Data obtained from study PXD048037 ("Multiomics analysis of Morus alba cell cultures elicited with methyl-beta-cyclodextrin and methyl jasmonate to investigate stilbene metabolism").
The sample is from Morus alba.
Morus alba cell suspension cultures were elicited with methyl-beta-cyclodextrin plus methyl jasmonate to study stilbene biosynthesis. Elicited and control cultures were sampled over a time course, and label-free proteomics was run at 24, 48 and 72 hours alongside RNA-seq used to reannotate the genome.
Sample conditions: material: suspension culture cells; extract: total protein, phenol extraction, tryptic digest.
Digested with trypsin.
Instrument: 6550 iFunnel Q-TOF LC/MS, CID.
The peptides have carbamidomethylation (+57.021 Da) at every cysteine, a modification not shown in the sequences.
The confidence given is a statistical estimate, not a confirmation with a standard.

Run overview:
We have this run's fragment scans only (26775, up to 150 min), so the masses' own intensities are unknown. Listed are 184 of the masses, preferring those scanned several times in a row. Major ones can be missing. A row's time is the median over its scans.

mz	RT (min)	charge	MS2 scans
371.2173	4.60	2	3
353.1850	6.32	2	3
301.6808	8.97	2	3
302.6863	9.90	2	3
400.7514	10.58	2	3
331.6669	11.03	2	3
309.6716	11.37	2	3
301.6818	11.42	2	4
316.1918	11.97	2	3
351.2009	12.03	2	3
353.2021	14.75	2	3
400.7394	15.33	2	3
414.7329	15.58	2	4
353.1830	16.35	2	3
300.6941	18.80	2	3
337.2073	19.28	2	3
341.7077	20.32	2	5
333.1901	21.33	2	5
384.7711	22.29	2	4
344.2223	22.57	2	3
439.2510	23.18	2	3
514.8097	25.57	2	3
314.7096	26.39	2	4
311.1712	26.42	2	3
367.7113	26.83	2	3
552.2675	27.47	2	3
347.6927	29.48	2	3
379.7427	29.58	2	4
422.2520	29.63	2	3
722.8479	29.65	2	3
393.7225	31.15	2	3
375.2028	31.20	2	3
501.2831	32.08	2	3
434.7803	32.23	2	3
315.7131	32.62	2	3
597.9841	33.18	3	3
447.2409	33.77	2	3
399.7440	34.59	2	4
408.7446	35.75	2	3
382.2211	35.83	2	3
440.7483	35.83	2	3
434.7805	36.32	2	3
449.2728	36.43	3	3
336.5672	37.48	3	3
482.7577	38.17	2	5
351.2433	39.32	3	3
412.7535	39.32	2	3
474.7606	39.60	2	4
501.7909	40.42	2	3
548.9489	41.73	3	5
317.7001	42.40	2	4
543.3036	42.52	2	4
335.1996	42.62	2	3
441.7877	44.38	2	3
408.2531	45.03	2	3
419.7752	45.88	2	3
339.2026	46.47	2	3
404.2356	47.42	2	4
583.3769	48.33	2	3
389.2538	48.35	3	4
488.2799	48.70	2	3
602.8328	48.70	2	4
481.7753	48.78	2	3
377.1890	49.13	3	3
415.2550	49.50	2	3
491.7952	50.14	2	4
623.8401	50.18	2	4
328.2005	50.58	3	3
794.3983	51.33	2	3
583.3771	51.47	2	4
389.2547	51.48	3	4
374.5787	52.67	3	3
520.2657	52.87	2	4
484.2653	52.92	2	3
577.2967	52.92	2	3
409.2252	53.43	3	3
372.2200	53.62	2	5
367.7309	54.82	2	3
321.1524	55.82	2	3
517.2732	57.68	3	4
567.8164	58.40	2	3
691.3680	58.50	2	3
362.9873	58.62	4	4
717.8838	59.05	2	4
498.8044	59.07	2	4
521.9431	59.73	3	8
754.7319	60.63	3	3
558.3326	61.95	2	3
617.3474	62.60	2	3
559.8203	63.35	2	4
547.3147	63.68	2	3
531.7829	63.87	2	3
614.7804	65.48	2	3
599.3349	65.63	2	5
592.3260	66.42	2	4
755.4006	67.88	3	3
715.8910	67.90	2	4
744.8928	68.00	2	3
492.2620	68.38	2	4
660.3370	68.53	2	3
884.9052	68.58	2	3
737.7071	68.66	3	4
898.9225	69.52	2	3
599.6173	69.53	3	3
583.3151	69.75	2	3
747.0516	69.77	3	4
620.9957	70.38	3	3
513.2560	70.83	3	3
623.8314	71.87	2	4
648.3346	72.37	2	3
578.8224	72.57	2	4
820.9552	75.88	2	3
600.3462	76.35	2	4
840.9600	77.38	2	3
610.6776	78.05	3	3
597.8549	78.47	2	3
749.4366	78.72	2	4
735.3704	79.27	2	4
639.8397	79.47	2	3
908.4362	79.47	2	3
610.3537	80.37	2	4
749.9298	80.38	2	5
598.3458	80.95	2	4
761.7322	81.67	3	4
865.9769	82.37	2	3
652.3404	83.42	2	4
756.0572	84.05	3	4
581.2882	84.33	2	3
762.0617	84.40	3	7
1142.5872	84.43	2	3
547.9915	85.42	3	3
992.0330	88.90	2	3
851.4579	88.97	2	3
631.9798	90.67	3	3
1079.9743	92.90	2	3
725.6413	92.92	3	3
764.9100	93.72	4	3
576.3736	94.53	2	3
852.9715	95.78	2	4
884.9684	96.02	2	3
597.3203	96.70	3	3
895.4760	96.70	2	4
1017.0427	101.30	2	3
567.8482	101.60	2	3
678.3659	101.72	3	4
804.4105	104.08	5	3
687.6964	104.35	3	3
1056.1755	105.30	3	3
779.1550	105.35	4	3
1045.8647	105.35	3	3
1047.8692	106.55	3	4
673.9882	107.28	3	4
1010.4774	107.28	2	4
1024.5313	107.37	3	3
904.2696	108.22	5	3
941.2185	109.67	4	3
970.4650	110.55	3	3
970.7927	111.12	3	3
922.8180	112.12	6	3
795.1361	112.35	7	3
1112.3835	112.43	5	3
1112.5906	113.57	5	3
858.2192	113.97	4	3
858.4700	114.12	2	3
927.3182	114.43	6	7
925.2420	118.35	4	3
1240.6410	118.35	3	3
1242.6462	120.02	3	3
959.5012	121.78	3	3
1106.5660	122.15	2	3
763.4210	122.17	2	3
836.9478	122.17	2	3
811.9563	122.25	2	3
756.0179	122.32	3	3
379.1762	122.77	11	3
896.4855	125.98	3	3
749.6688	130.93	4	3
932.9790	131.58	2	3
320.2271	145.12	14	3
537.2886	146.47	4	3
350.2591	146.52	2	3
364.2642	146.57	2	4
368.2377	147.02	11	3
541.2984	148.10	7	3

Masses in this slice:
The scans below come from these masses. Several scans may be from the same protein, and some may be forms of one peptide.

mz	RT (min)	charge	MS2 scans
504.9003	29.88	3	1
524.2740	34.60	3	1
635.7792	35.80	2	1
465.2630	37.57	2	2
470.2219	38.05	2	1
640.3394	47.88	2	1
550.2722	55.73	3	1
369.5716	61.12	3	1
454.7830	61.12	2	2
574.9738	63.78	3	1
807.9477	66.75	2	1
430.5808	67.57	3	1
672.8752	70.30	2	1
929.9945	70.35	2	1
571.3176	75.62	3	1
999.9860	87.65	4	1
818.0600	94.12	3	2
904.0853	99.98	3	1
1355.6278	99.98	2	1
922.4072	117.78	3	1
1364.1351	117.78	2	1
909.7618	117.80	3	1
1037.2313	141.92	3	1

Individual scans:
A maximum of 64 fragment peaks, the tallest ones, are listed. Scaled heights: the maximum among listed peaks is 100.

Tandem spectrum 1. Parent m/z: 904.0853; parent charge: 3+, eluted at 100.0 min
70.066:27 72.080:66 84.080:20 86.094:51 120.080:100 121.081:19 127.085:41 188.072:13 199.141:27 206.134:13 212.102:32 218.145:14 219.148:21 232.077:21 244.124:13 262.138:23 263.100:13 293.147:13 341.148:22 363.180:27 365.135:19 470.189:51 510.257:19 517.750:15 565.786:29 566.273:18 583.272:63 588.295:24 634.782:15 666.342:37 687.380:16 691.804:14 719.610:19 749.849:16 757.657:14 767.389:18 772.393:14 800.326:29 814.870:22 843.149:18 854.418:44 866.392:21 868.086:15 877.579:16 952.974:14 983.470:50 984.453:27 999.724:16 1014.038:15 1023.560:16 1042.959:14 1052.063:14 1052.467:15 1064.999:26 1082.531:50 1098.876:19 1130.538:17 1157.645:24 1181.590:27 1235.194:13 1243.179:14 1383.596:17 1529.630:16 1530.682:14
ID: NPEEIPWGESGADFVVESTGVFTDK [almost certain]
Source protein: Glyceraldehyde-3-phosphate dehydrogenase (L484_006912, W9SF99, Morus notabilis)
Ions assigned: {"immonium P": 70.07, "immonium V": 72.08, "immonium K-NH3": 84.08, "immonium L/I": 86.09, "immonium F": 120.08, "immonium F isotope": 121.08, "b2": 212.10, "y2": 262.14, "int DF": 263.10, "b3": 341.15, "y3": 363.18, "b4": 470.19, "y4": 510.26, "b5": 583.27, "y6": 666.34, "y7": 767.39, "y8": 854.42, "b7": 866.39, "y9": 983.47, "b9": 1052.47, "y10": 1082.53, "y11": 1181.59, "b14": 1529.63}

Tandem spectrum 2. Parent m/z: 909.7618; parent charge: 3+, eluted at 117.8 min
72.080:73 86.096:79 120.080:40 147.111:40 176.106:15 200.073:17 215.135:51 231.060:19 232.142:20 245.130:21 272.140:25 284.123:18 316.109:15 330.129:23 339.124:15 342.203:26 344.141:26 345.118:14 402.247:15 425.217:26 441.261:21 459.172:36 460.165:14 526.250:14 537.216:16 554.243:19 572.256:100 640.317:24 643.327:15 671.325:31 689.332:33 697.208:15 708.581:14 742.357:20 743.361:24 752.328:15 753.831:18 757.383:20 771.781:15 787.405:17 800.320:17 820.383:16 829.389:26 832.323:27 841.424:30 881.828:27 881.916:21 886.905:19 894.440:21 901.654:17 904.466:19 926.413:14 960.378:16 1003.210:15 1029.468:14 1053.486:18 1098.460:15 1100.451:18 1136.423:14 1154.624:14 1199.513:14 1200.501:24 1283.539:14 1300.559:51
ID: DDVELVAVNDPFITTDYMTYMFK [almost certain]
Source protein: Glyceraldehyde-3-phosphate dehydrogenase (L484_006912, W9SF99, Morus notabilis)
Ions assigned: {"immonium V": 72.08, "immonium L/I": 86.10, "immonium F": 120.08, "y1": 147.11, "b2": 231.06, "int PF": 245.13, "b3": 330.13, "int VEL": 342.20, "y3": 425.22, "b4": 459.17, "b5-H2O": 554.24, "b5": 572.26, "a6": 643.33, "b6": 671.33, "y5": 689.33, "b7": 742.36, "y6": 820.38, "y13++": 829.39, "b8": 841.42, "y14++": 886.91, "b10-NH3": 1053.49, "y8": 1098.46, "y9": 1199.51, "y10-NH3": 1283.54, "y10": 1300.56}

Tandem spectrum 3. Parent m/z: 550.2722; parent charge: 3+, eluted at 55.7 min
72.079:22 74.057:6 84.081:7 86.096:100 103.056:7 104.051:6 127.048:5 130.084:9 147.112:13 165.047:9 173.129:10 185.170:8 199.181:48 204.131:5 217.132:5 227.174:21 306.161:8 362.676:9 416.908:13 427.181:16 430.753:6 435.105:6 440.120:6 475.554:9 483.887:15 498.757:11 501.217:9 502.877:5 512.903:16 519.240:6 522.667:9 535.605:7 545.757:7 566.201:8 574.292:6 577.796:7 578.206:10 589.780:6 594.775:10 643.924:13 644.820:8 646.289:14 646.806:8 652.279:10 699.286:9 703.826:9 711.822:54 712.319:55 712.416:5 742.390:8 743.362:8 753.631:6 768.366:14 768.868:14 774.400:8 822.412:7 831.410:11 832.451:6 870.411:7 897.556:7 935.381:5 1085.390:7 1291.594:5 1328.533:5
ID: LLMNSFNTHDDTLK [more likely than not]
Source protein: UTP--glucose-1-phosphate uridylyltransferase (L484_007784, W9S3E1, Morus notabilis), if the peptide is right
Ions assigned: {"immonium K-NH3": 84.08, "immonium L/I": 86.10, "immonium M": 104.05, "y1-NH3": 130.08, "y1": 147.11, "a2": 199.18, "b2": 227.17, "y9++": 545.76, "y11++": 646.29, "y12++": 711.82, "y12++ isotope": 712.32, "y13++": 768.37, "y13++ isotope": 768.87, "y11": 1291.59}

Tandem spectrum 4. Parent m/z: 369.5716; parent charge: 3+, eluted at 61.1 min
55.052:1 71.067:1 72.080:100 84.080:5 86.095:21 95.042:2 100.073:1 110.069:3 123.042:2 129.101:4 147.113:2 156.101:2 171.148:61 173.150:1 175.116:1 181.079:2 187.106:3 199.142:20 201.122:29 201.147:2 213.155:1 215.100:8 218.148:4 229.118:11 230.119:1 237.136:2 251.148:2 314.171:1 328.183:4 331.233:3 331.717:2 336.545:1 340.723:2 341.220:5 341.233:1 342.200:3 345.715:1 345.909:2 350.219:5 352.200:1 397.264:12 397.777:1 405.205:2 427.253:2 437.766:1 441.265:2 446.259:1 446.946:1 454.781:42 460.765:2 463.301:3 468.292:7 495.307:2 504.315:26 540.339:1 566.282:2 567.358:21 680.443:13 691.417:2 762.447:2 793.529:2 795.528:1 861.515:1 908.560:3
ID: VVDLIVHIAK [almost certain]
Source protein: Glyceraldehyde-3-phosphate dehydrogenase (L484_006912, W9SF99, Morus notabilis)
Ions assigned: {"immonium V": 72.08, "immonium K-NH3": 84.08, "immonium L/I": 86.10, "immonium H": 110.07, "y1-H2O": 129.10, "y1": 147.11, "a2": 171.15, "b2": 199.14, "y2-NH3": 201.12, "y2": 218.15, "int DL": 229.12, "int VH": 237.14, "int HI": 251.15, "b3": 314.17, "y3": 331.23, "y9+++": 336.55, "y6++": 340.72, "int DLI": 342.20, "int IVH": 350.22, "y7++": 397.26, "b4": 427.25, "y8++": 454.78, "int LIVH": 463.30, "y4": 468.29, "y9-H2O++": 495.31, "y9++": 504.32, "b5": 540.34, "y5": 567.36, "y6": 680.44, "y7": 793.53, "y8": 908.56}

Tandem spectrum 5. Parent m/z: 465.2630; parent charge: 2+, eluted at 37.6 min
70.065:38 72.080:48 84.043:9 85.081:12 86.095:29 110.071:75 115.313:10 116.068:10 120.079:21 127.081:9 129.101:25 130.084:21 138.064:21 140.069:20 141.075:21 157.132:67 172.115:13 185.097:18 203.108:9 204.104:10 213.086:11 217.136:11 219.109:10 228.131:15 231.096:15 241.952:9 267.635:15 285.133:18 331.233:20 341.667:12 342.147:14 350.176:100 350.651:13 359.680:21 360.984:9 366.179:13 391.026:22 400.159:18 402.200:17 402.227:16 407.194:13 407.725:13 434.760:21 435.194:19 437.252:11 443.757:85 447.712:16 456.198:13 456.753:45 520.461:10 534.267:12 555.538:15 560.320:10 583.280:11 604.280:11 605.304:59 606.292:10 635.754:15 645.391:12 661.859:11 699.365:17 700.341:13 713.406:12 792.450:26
ID: unknown

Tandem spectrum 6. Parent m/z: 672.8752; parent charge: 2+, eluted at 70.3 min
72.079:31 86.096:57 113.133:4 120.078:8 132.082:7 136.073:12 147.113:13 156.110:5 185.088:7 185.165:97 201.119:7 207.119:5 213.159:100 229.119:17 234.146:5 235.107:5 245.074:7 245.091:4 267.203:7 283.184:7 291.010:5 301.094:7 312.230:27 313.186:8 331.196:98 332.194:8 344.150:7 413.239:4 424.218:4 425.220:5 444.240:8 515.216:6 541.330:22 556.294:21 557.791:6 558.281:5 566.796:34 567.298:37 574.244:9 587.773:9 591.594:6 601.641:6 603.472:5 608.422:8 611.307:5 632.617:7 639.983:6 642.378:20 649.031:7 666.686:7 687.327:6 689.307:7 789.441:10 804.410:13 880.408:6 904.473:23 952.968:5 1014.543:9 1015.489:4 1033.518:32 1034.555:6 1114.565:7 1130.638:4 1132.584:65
ID: LVVEDFTPLPSK [almost certain]
Source protein: UTP--glucose-1-phosphate uridylyltransferase (L484_007784, W9S3E1, Morus notabilis)
Ions assigned: {"immonium V": 72.08, "immonium L/I": 86.10, "immonium F": 120.08, "y1": 147.11, "a2": 185.17, "b2": 213.16, "int VE": 229.12, "y2": 234.15, "int ED": 245.07, "b3": 312.23, "y3-H2O": 313.19, "y3": 331.20, "y5": 541.33, "b5": 556.29, "y10-H2O++": 557.79, "y10-NH3++": 558.28, "y10++": 566.80, "y10++ isotope": 567.30, "y6": 642.38, "y7": 789.44, "b7": 804.41, "y8": 904.47, "b9": 1014.54, "y9": 1033.52, "y10-H2O": 1114.57, "y10": 1132.58}

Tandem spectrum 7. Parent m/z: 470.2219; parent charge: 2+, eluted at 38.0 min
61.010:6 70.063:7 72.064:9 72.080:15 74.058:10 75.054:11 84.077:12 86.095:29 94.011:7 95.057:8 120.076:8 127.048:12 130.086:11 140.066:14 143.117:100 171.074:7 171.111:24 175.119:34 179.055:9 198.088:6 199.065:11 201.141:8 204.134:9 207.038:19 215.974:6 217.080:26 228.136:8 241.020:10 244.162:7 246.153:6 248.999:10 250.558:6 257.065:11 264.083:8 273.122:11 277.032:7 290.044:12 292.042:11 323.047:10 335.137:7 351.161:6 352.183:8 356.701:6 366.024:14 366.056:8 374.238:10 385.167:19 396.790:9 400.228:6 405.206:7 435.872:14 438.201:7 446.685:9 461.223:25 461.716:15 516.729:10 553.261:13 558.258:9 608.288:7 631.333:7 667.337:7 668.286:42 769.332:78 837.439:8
ID: GITDCFAR [highly likely]
Source protein: a variant or close relative of ADP/ATP translocase (L484_015275, W9RQZ1, Morus notabilis)
Ions assigned: {"immonium L/I": 86.10, "a2": 143.12, "b2": 171.11, "y1": 175.12, "int TD": 217.08, "a3": 244.16, "y2": 246.15, "y6++": 385.17, "parent-H2O++": 461.22, "parent-NH3++": 461.72, "y4": 553.26, "y5": 668.29, "y6": 769.33}

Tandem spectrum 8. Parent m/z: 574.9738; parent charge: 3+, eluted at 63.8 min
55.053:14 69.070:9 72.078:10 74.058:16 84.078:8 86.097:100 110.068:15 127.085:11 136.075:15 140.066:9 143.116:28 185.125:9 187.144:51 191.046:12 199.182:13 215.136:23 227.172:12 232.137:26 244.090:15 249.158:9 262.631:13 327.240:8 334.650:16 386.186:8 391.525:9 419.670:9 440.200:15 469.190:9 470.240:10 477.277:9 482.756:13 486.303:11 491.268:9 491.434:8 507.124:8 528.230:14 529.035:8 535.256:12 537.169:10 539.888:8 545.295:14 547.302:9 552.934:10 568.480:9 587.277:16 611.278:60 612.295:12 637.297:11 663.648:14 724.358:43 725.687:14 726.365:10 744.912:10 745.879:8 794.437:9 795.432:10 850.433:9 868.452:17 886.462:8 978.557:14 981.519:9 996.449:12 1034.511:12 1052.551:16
ID: TLADVK[+43.0058]GGTLISYEGR [less likely]
Source protein: UTP--glucose-1-phosphate uridylyltransferase (L484_007784, W9S3E1, Morus notabilis), if the peptide is right
Ions assigned: {"immonium V": 72.08, "immonium L/I": 86.10, "immonium Y": 136.08, "a2": 187.14, "b2": 215.14, "y2": 232.14, "y4++": 262.63, "b10-H2O++": 491.27, "y5": 611.28, "y6": 724.36, "y14-H2O++": 745.88, "b9-H2O": 868.45, "b9": 886.46, "b10-H2O": 981.52, "y10-H2O": 1034.51, "y10": 1052.55}

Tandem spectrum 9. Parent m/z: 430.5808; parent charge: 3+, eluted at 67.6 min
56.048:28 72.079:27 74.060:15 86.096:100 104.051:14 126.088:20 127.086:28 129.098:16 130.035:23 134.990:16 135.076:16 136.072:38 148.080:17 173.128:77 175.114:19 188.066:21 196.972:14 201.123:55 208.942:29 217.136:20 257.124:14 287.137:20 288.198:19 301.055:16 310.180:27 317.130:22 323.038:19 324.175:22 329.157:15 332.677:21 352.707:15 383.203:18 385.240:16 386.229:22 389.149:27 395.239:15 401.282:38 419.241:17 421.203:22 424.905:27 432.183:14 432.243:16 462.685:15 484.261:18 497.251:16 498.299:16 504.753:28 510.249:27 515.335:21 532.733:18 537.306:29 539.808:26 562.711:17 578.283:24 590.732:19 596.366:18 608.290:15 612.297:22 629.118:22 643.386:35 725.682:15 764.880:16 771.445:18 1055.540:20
ID: SLFK[+43.0058]GAGANILR [highly likely]
Source protein: ADP/ATP translocase (L484_015275, W9RQZ1, Morus notabilis)
Ions assigned: {"immonium L/I": 86.10, "a2": 173.13, "b2": 201.12, "int GAGA": 257.12, "y2": 288.20, "b6++": 324.18, "y8++": 386.23, "y3": 401.28, "parent-NH3+++": 424.91, "y4-NH3": 498.30, "y4": 515.34, "y6": 643.39, "y8": 771.45}

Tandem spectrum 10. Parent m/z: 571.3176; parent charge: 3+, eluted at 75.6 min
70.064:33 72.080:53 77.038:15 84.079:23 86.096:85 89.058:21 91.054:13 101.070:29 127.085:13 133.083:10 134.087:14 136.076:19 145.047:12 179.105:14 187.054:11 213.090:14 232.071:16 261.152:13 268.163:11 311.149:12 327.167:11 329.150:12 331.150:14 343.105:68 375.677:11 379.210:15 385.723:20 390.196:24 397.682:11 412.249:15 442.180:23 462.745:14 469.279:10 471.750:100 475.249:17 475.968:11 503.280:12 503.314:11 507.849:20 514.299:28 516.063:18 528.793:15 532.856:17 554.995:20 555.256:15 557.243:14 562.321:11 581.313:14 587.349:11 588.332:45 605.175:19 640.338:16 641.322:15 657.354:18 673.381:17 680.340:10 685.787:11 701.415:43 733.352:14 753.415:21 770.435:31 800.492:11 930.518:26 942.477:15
ID: no peptide assigned

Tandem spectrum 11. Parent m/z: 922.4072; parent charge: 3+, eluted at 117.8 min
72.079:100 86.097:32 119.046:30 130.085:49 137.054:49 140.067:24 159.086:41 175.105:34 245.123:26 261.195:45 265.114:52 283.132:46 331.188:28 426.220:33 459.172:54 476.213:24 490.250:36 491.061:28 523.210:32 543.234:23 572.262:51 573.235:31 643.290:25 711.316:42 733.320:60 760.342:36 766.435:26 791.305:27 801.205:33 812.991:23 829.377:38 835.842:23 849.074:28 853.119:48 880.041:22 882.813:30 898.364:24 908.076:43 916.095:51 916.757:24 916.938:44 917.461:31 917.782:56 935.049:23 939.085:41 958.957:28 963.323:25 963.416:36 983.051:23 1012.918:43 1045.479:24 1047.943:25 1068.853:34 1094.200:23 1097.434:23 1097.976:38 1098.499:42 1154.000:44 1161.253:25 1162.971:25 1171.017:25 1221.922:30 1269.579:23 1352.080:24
ID: DDVELVAVNDPFITTDYMTYMFK with a calcium ion in place of two protons (+37.947 Da) (unlocalised) [less likely]
Source protein: Glyceraldehyde-3-phosphate dehydrogenase (L484_006912, W9SF99, Morus notabilis), if the peptide is right
Ions assigned: {"immonium V": 72.08, "immonium L/I": 86.10, "y1-NH3": 130.09, "b4": 459.17, "b5": 572.26, "y13++": 829.38, "y17++": 1047.94}

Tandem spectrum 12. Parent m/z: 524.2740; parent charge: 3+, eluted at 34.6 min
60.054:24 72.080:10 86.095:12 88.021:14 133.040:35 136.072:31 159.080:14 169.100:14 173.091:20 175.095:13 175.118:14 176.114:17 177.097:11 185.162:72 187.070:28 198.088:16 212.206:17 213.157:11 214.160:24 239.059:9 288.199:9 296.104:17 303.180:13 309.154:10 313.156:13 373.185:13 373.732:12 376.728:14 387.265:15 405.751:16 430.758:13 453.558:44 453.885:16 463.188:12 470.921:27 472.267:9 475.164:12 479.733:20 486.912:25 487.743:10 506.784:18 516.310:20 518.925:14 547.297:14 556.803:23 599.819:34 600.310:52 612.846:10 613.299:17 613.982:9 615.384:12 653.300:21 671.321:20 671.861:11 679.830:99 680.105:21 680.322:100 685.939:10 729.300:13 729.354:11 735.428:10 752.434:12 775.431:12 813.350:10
ID: LVCSGSTNHVEVIR [almost certain]
Source protein: peptide-methionine (S)-S-oxide reductase (L484_018939, W9RJD5, Morus notabilis)
Ions assigned: {"immonium V": 72.08, "immonium L/I": 86.10, "y1": 175.12, "a2": 185.16, "b2": 213.16, "y2": 288.20, "b3": 373.19, "y6++": 376.73, "y3": 387.27, "y4": 516.31, "y10-H2O++": 547.30, "y11++": 599.82, "y5": 615.38, "y12-NH3++": 671.32, "y12++": 679.83, "y13++": 729.35, "y6-NH3": 735.43, "y6": 752.43}

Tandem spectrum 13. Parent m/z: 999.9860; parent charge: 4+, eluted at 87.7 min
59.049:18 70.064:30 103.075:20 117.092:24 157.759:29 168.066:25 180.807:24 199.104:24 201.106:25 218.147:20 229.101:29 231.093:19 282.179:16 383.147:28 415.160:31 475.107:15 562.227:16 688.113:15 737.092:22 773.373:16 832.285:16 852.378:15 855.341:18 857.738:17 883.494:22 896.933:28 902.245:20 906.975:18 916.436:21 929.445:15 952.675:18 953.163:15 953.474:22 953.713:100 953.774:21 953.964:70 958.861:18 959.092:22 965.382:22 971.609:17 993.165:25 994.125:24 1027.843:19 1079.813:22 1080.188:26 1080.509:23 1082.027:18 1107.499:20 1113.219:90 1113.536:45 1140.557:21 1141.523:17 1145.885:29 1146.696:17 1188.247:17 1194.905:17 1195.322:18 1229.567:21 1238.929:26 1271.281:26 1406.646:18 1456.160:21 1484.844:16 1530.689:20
ID: none found

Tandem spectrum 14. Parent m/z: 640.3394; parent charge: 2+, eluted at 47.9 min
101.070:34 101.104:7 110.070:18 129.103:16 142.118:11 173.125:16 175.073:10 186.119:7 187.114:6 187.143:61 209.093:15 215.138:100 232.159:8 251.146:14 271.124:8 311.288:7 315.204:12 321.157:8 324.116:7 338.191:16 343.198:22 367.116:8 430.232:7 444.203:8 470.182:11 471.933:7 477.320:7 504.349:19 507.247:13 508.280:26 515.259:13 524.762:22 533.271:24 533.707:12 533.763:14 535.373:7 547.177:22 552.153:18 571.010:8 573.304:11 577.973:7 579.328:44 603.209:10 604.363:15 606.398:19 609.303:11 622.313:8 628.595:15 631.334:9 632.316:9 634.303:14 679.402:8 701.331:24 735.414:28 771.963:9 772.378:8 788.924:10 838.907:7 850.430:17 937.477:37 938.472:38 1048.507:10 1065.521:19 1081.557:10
ID: TLQSDGVAGLYR [almost certain]
Source protein: ADP/ATP translocase (L484_015275, W9RQZ1, Morus notabilis)
Ions assigned: {"immonium Q": 101.07, "a2": 187.14, "b2": 215.14, "a3": 315.20, "y2-NH3": 321.16, "b3": 343.20, "b4": 430.23, "y4": 508.28, "y10-NH3++": 524.76, "y10++": 533.27, "y5": 579.33, "parent-H2O++": 631.33, "y7": 735.41, "b8": 772.38, "y8": 850.43, "y9": 937.48, "y9 isotope": 938.47, "y10-NH3": 1048.51, "y10": 1065.52}

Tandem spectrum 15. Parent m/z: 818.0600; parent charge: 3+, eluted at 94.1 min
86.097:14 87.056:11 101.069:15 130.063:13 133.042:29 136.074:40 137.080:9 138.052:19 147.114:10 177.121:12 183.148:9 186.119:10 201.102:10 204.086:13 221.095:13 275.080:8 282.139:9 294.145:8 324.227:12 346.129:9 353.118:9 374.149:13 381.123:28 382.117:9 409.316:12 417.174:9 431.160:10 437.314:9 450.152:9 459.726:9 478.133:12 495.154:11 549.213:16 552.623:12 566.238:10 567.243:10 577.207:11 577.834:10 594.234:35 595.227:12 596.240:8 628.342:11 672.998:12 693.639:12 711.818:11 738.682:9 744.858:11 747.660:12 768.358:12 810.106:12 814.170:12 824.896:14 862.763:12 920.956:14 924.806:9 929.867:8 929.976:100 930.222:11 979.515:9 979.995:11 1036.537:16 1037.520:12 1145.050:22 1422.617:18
ID: YGCNVPLLLMNSFNTHDDTLK [highly likely]
Source protein: UTP--glucose-1-phosphate uridylyltransferase (L484_007784, W9S3E1, Morus notabilis)
Ions assigned: {"immonium L/I": 86.10, "immonium N": 87.06, "immonium C(cam)": 133.04, "immonium Y": 136.07, "y1": 147.11, "b2": 221.10, "int CN": 275.08, "int PLL": 324.23, "int CNV": 374.15, "b3": 381.12, "int PLLL": 437.31, "b4-NH3": 478.13, "a5": 566.24, "b5-NH3": 577.21, "b5": 594.23, "y12++": 711.82, "y13++": 768.36, "y14++": 824.90, "y16-H2O++": 920.96, "y16++": 929.98, "y17++": 979.52, "y18++": 1036.54, "y20++": 1145.05, "y12": 1422.62}

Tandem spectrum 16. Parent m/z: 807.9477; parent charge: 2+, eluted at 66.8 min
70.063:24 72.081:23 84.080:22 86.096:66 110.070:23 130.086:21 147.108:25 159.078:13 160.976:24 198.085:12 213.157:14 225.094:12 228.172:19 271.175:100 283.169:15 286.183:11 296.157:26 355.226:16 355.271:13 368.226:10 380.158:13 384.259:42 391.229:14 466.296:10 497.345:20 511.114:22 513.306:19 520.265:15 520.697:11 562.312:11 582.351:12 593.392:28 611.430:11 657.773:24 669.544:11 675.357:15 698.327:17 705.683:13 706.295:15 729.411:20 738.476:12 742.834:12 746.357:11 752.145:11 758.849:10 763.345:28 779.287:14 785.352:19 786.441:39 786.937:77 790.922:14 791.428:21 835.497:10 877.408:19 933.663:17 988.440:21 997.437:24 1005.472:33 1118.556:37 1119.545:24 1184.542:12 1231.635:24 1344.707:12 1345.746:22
ID: VK[+43.0058]LLIQNQDEMIK [less likely]
Source protein: ADP/ATP translocase (L484_015275, W9RQZ1, Morus notabilis), if the peptide is right
Ions assigned: {"immonium V": 72.08, "immonium K-NH3": 84.08, "immonium L/I": 86.10, "y1-NH3": 130.09, "b2": 271.18, "b3": 384.26, "b4": 497.35, "b5-NH3": 593.39, "b6": 738.48, "b7-NH3": 835.50, "y7": 877.41, "y8-NH3": 988.44, "y8": 1005.47, "y9": 1118.56, "y10": 1231.64, "y11": 1344.71}

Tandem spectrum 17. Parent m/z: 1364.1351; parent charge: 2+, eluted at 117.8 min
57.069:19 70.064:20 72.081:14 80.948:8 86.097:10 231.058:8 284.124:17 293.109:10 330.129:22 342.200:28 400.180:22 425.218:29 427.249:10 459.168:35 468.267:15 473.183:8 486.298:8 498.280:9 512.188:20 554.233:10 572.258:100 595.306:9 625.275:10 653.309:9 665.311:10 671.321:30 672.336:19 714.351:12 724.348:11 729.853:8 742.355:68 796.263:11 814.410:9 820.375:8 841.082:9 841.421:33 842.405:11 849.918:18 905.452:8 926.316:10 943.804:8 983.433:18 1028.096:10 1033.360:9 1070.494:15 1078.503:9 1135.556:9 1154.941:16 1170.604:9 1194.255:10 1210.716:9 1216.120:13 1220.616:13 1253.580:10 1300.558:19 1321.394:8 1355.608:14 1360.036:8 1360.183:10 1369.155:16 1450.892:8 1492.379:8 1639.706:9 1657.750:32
The same neutral mass as scan 2, at another charge and at about the same time. Shared peaks include scan 2's b4, b5, b6, b7, b8, y3, y6 and y10.
ID: DDVELVAVNDPFITTDYMTYMFK [almost certain]
Source protein: Glyceraldehyde-3-phosphate dehydrogenase (L484_006912, W9SF99, Morus notabilis)
Ions assigned: {"immonium P": 70.06, "immonium V": 72.08, "immonium L/I": 86.10, "b2": 231.06, "b3": 330.13, "int VEL": 342.20, "int AVND": 400.18, "y3": 425.22, "b4": 459.17, "b5-H2O": 554.23, "b5": 572.26, "b6-H2O": 653.31, "b6": 671.32, "b7-H2O": 724.35, "b7": 742.36, "y6": 820.38, "b8": 841.42, "y7": 983.43, "b10": 1070.49, "y18++": 1078.50, "y10": 1300.56, "parent-NH3++": 1355.61, "y13": 1657.75}

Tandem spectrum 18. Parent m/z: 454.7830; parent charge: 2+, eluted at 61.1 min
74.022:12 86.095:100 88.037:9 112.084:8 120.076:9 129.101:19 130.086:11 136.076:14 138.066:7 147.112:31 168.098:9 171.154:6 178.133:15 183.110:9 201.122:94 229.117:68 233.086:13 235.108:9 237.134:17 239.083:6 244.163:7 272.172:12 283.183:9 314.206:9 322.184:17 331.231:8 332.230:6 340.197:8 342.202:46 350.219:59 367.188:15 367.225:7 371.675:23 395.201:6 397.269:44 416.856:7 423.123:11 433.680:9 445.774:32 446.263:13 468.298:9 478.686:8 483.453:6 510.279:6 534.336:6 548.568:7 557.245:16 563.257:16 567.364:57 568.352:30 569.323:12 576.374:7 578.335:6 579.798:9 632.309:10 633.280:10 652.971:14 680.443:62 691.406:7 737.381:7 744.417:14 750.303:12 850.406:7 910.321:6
Against scan 4, the neutral mass is about 198.14 Da lighter. Shared peaks include scan 4's y1, y3, y4, y5, y6 and y7++. Shifted by that mass: that scan's b4 to 229.12 (b2 here), b5 to 342.20 (b3 here).
ID: DLIVHIAK [almost certain]
Source protein: Glyceraldehyde-3-phosphate dehydrogenase (L484_006912, W9SF99, Morus notabilis)
Ions assigned: {"immonium L/I": 86.10, "y1-H2O": 129.10, "y1-NH3": 130.09, "y1": 147.11, "a2": 201.12, "b2": 229.12, "int VH": 237.13, "a3": 314.21, "int HIA": 322.18, "y3": 331.23, "b3": 342.20, "int IVH": 350.22, "y7++": 397.27, "parent-H2O++": 445.77, "parent-NH3++": 446.26, "y4": 468.30, "y5": 567.36, "b5": 578.34, "y6": 680.44, "b6": 691.41}

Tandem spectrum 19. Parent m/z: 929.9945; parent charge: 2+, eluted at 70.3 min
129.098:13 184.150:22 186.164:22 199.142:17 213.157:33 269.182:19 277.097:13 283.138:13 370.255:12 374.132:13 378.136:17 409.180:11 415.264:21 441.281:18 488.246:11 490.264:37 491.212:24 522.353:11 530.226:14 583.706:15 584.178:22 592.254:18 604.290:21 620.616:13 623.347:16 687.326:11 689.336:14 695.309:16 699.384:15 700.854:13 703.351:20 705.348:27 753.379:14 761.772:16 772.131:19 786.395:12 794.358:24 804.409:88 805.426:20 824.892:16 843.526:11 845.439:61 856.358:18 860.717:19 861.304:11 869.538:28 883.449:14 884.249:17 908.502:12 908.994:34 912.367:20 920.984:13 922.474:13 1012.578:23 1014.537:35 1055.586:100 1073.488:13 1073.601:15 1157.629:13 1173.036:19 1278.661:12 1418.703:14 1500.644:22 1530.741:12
ID: LVVEDFTPLPSK[+43.0058]GQTGK [about even]
Source protein: UTP--glucose-1-phosphate uridylyltransferase (L484_007784, W9S3E1, Morus notabilis), if the peptide is right
Ions assigned: {"b2": 213.16, "y5": 490.26, "int VEDF": 491.21, "int PLPSK[+43.0058]G": 623.35, "y13-H2O++": 700.85, "b6": 703.35, "b13-NH3++": 705.35, "b7-H2O": 786.40, "b7": 804.41, "y8": 845.44, "b8-H2O": 883.45, "parent-H2O++": 920.98, "b9": 1014.54, "y10": 1055.59, "y13": 1418.70, "y14-NH3": 1530.74}

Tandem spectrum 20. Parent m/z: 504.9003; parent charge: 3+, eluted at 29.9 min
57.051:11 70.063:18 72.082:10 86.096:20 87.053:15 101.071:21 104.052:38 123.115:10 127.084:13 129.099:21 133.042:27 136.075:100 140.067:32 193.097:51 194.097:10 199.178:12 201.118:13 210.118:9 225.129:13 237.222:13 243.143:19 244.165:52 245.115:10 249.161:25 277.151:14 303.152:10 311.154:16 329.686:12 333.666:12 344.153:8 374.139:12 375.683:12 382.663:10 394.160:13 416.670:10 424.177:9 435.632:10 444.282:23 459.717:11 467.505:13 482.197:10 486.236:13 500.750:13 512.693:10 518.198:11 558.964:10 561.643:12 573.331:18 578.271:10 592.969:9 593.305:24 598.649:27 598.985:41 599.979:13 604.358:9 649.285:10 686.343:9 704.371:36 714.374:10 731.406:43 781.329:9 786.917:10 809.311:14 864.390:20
ID: NKNEYCMEVTPK [almost certain]
Source protein: UTP--glucose-1-phosphate uridylyltransferase (L484_007784, W9S3E1, Morus notabilis)
Ions assigned: {"immonium P": 70.06, "immonium V": 72.08, "immonium M": 104.05, "immonium C(cam)": 133.04, "immonium Y": 136.08, "b2": 243.14, "y2": 244.17, "y4": 444.28, "b4": 486.24, "y5": 573.33, "b5": 649.29, "y6-H2O": 686.34, "y6": 704.37, "a6": 781.33, "b6": 809.31, "y7": 864.39}

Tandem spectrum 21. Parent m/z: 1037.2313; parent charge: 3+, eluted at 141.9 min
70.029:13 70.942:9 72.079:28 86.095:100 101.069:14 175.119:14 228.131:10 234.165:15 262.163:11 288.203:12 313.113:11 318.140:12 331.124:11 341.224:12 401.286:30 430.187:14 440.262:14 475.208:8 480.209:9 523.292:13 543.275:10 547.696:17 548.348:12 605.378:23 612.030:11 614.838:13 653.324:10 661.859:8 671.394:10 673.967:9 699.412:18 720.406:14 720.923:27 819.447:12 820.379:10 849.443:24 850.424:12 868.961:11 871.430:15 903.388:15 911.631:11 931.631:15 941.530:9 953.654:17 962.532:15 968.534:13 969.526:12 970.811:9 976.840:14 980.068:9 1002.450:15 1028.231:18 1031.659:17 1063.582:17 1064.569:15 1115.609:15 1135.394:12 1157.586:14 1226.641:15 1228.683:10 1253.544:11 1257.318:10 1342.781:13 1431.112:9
ID: FLPVK[+43.0058]ATSDLLLVQSDLYTLEDGFIIR [more likely than not]; or [+43.0058]-FLPVKATSDLLLVQSDLYTLEDGFIIR [less likely]
Too few site-determining ions to place the modification firmly.
Source protein: UTP--glucose-1-phosphate uridylyltransferase (L484_007784, W9S3E1, Morus notabilis)
Ions assigned (best match): {"immonium V": 72.08, "immonium L/I": 86.10, "y1": 175.12, "y2": 288.20, "int QSD-H2O": 313.11, "int QSD": 331.12, "y3": 401.29, "y9-H2O++": 523.29, "y4": 548.35, "y5": 605.38, "y11-NH3++": 661.86, "b12++": 671.39, "b6": 699.41, "y6": 720.41, "b13++": 720.92, "y7": 849.44, "y8": 962.53, "y9": 1063.58, "b10": 1115.61, "y10": 1226.64, "b11": 1228.68}

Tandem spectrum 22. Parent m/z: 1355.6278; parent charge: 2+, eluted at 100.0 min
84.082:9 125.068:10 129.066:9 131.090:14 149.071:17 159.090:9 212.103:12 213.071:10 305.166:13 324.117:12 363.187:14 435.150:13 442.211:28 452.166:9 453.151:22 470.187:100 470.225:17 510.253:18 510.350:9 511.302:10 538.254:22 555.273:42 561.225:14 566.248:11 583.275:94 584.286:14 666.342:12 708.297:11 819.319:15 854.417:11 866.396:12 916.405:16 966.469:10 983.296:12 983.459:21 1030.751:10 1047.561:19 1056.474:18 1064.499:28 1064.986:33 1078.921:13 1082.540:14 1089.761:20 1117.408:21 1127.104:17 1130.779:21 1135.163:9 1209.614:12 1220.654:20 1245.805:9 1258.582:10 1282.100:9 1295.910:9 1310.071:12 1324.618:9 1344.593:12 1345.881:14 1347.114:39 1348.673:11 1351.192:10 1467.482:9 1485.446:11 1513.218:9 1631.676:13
Same neutral mass as scan 1, at another charge and at about the same time. The peaks in common include scan 1's b5, b7, y3, y4, y6, y8, y9 and y10.
ID: NPEEIPWGESGADFVVESTGVFTDK [highly likely]
Source protein: Glyceraldehyde-3-phosphate dehydrogenase (L484_006912, W9SF99, Morus notabilis)
Ions assigned: {"immonium K-NH3": 84.08, "immonium W": 159.09, "b2": 212.10, "b3-NH3": 324.12, "y3": 363.19, "b4": 470.19, "y4": 510.25, "a5": 555.27, "b5-NH3": 566.25, "b5": 583.28, "y6": 666.34, "y8": 854.42, "b7": 866.40, "y9": 983.46, "y20++": 1064.50, "y10": 1082.54, "parent-NH3++": 1347.11}

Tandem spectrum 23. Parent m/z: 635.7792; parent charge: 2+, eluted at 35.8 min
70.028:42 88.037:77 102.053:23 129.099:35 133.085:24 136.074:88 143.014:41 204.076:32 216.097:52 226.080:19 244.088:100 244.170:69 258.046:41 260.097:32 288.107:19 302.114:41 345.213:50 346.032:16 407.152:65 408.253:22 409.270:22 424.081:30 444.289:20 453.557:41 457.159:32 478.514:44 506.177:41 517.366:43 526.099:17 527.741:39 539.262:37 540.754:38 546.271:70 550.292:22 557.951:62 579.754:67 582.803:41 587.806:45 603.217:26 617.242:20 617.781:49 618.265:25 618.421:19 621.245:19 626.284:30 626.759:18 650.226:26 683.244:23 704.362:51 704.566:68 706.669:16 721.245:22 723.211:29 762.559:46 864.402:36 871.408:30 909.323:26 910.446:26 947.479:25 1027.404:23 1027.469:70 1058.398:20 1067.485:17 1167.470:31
Against scan 20, this peptide measures about 242.14 Da lighter. The peaks in common include that scan's y2, y4, y6 and y7. Moved by the same mass: that scan's b5 to 407.15 (b3 here).
ID: NEYCMEVTPK [almost certain]
Source protein: UTP--glucose-1-phosphate uridylyltransferase (L484_007784, W9S3E1, Morus notabilis)
Ions assigned: {"immonium Y": 136.07, "a2": 216.10, "b2-H2O": 226.08, "b2": 244.09, "y2": 244.17, "y3": 345.21, "b3": 407.15, "y4": 444.29, "parent-H2O++": 626.76, "y6": 704.36, "y7": 864.40, "b7-NH3": 909.32, "b8": 1027.40, "y8": 1027.47}

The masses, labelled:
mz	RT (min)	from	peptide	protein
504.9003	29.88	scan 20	NKNEYCMEVTPK	UTP--glucose-1-phosphate uridylyltransferase (W9S3E1)
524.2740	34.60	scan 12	LVCSGSTNHVEVIR	peptide-methionine (S)-S-oxide reductase (W9RJD5)
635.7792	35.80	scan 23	NEYCMEVTPK	UTP--glucose-1-phosphate uridylyltransferase (W9S3E1)
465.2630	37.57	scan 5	unknown	-
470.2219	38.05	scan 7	GITDCFAR	a variant or close relative of ADP/ATP translocase (W9RQZ1)
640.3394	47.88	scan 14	TLQSDGVAGLYR	ADP/ATP translocase (W9RQZ1)
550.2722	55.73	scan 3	LLMNSFNTHDDTLK (uncertain)	UTP--glucose-1-phosphate uridylyltransferase (W9S3E1), if the peptide is right
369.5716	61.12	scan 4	VVDLIVHIAK	Glyceraldehyde-3-phosphate dehydrogenase (W9SF99)
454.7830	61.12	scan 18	DLIVHIAK	Glyceraldehyde-3-phosphate dehydrogenase (W9SF99)
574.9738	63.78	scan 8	TLADVK[+43.0058]GGTLISYEGR (only a guess)	UTP--glucose-1-phosphate uridylyltransferase (W9S3E1), if the peptide is right
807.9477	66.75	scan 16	VK[+43.0058]LLIQNQDEMIK (only a guess)	ADP/ATP translocase (W9RQZ1), if the peptide is right
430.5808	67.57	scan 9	SLFK[+43.0058]GAGANILR	ADP/ATP translocase (W9RQZ1)
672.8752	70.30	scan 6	LVVEDFTPLPSK	UTP--glucose-1-phosphate uridylyltransferase (W9S3E1)
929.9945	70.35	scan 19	LVVEDFTPLPSK[+43.0058]GQTGK (only a guess)	UTP--glucose-1-phosphate uridylyltransferase (W9S3E1), if the peptide is right
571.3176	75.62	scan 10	unknown	-
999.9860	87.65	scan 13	unknown	-
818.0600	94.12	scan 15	YGCNVPLLLMNSFNTHDDTLK	UTP--glucose-1-phosphate uridylyltransferase (W9S3E1)
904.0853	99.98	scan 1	NPEEIPWGESGADFVVESTGVFTDK	Glyceraldehyde-3-phosphate dehydrogenase (W9SF99)
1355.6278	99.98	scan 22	NPEEIPWGESGADFVVESTGVFTDK	Glyceraldehyde-3-phosphate dehydrogenase (W9SF99)
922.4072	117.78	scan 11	DDVELVAVNDPFITTDYMTYMFK + a calcium ion in place of two protons (+37.947 Da) (site open) (only a guess)	Glyceraldehyde-3-phosphate dehydrogenase (W9SF99), if the peptide is right
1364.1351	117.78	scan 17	DDVELVAVNDPFITTDYMTYMFK	Glyceraldehyde-3-phosphate dehydrogenase (W9SF99)
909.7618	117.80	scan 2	DDVELVAVNDPFITTDYMTYMFK	Glyceraldehyde-3-phosphate dehydrogenase (W9SF99)
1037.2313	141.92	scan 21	FLPVK[+43.0058]ATSDLLLVQSDLYTLEDGFIIR (site uncertain)	UTP--glucose-1-phosphate uridylyltransferase (W9S3E1)

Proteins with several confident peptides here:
- Scans 1, 2, 4, 17, 18 and 22: 4 peptides of Glyceraldehyde-3-phosphate dehydrogenase (L484_006912, W9SF99, Morus notabilis). These scans cover residues 38-60, 95-119 and 338-347 of its 349 residues. Scan 11 may belong here too.
- Scans 6, 15, 20, 21 and 23: 5 peptides of UTP--glucose-1-phosphate uridylyltransferase (L484_007784, W9S3E1, Morus notabilis). These scans cover residues 133-153, 176-187, 247-258 and 364-390 of its 688 residues. Scans 3, 8 and 19 may belong here too.
- Scans 7, 9 and 14: 3 peptides of ADP/ATP translocase (L484_015275, W9RQZ1, Morus notabilis) or of its close relatives. Scan 16 may belong here too.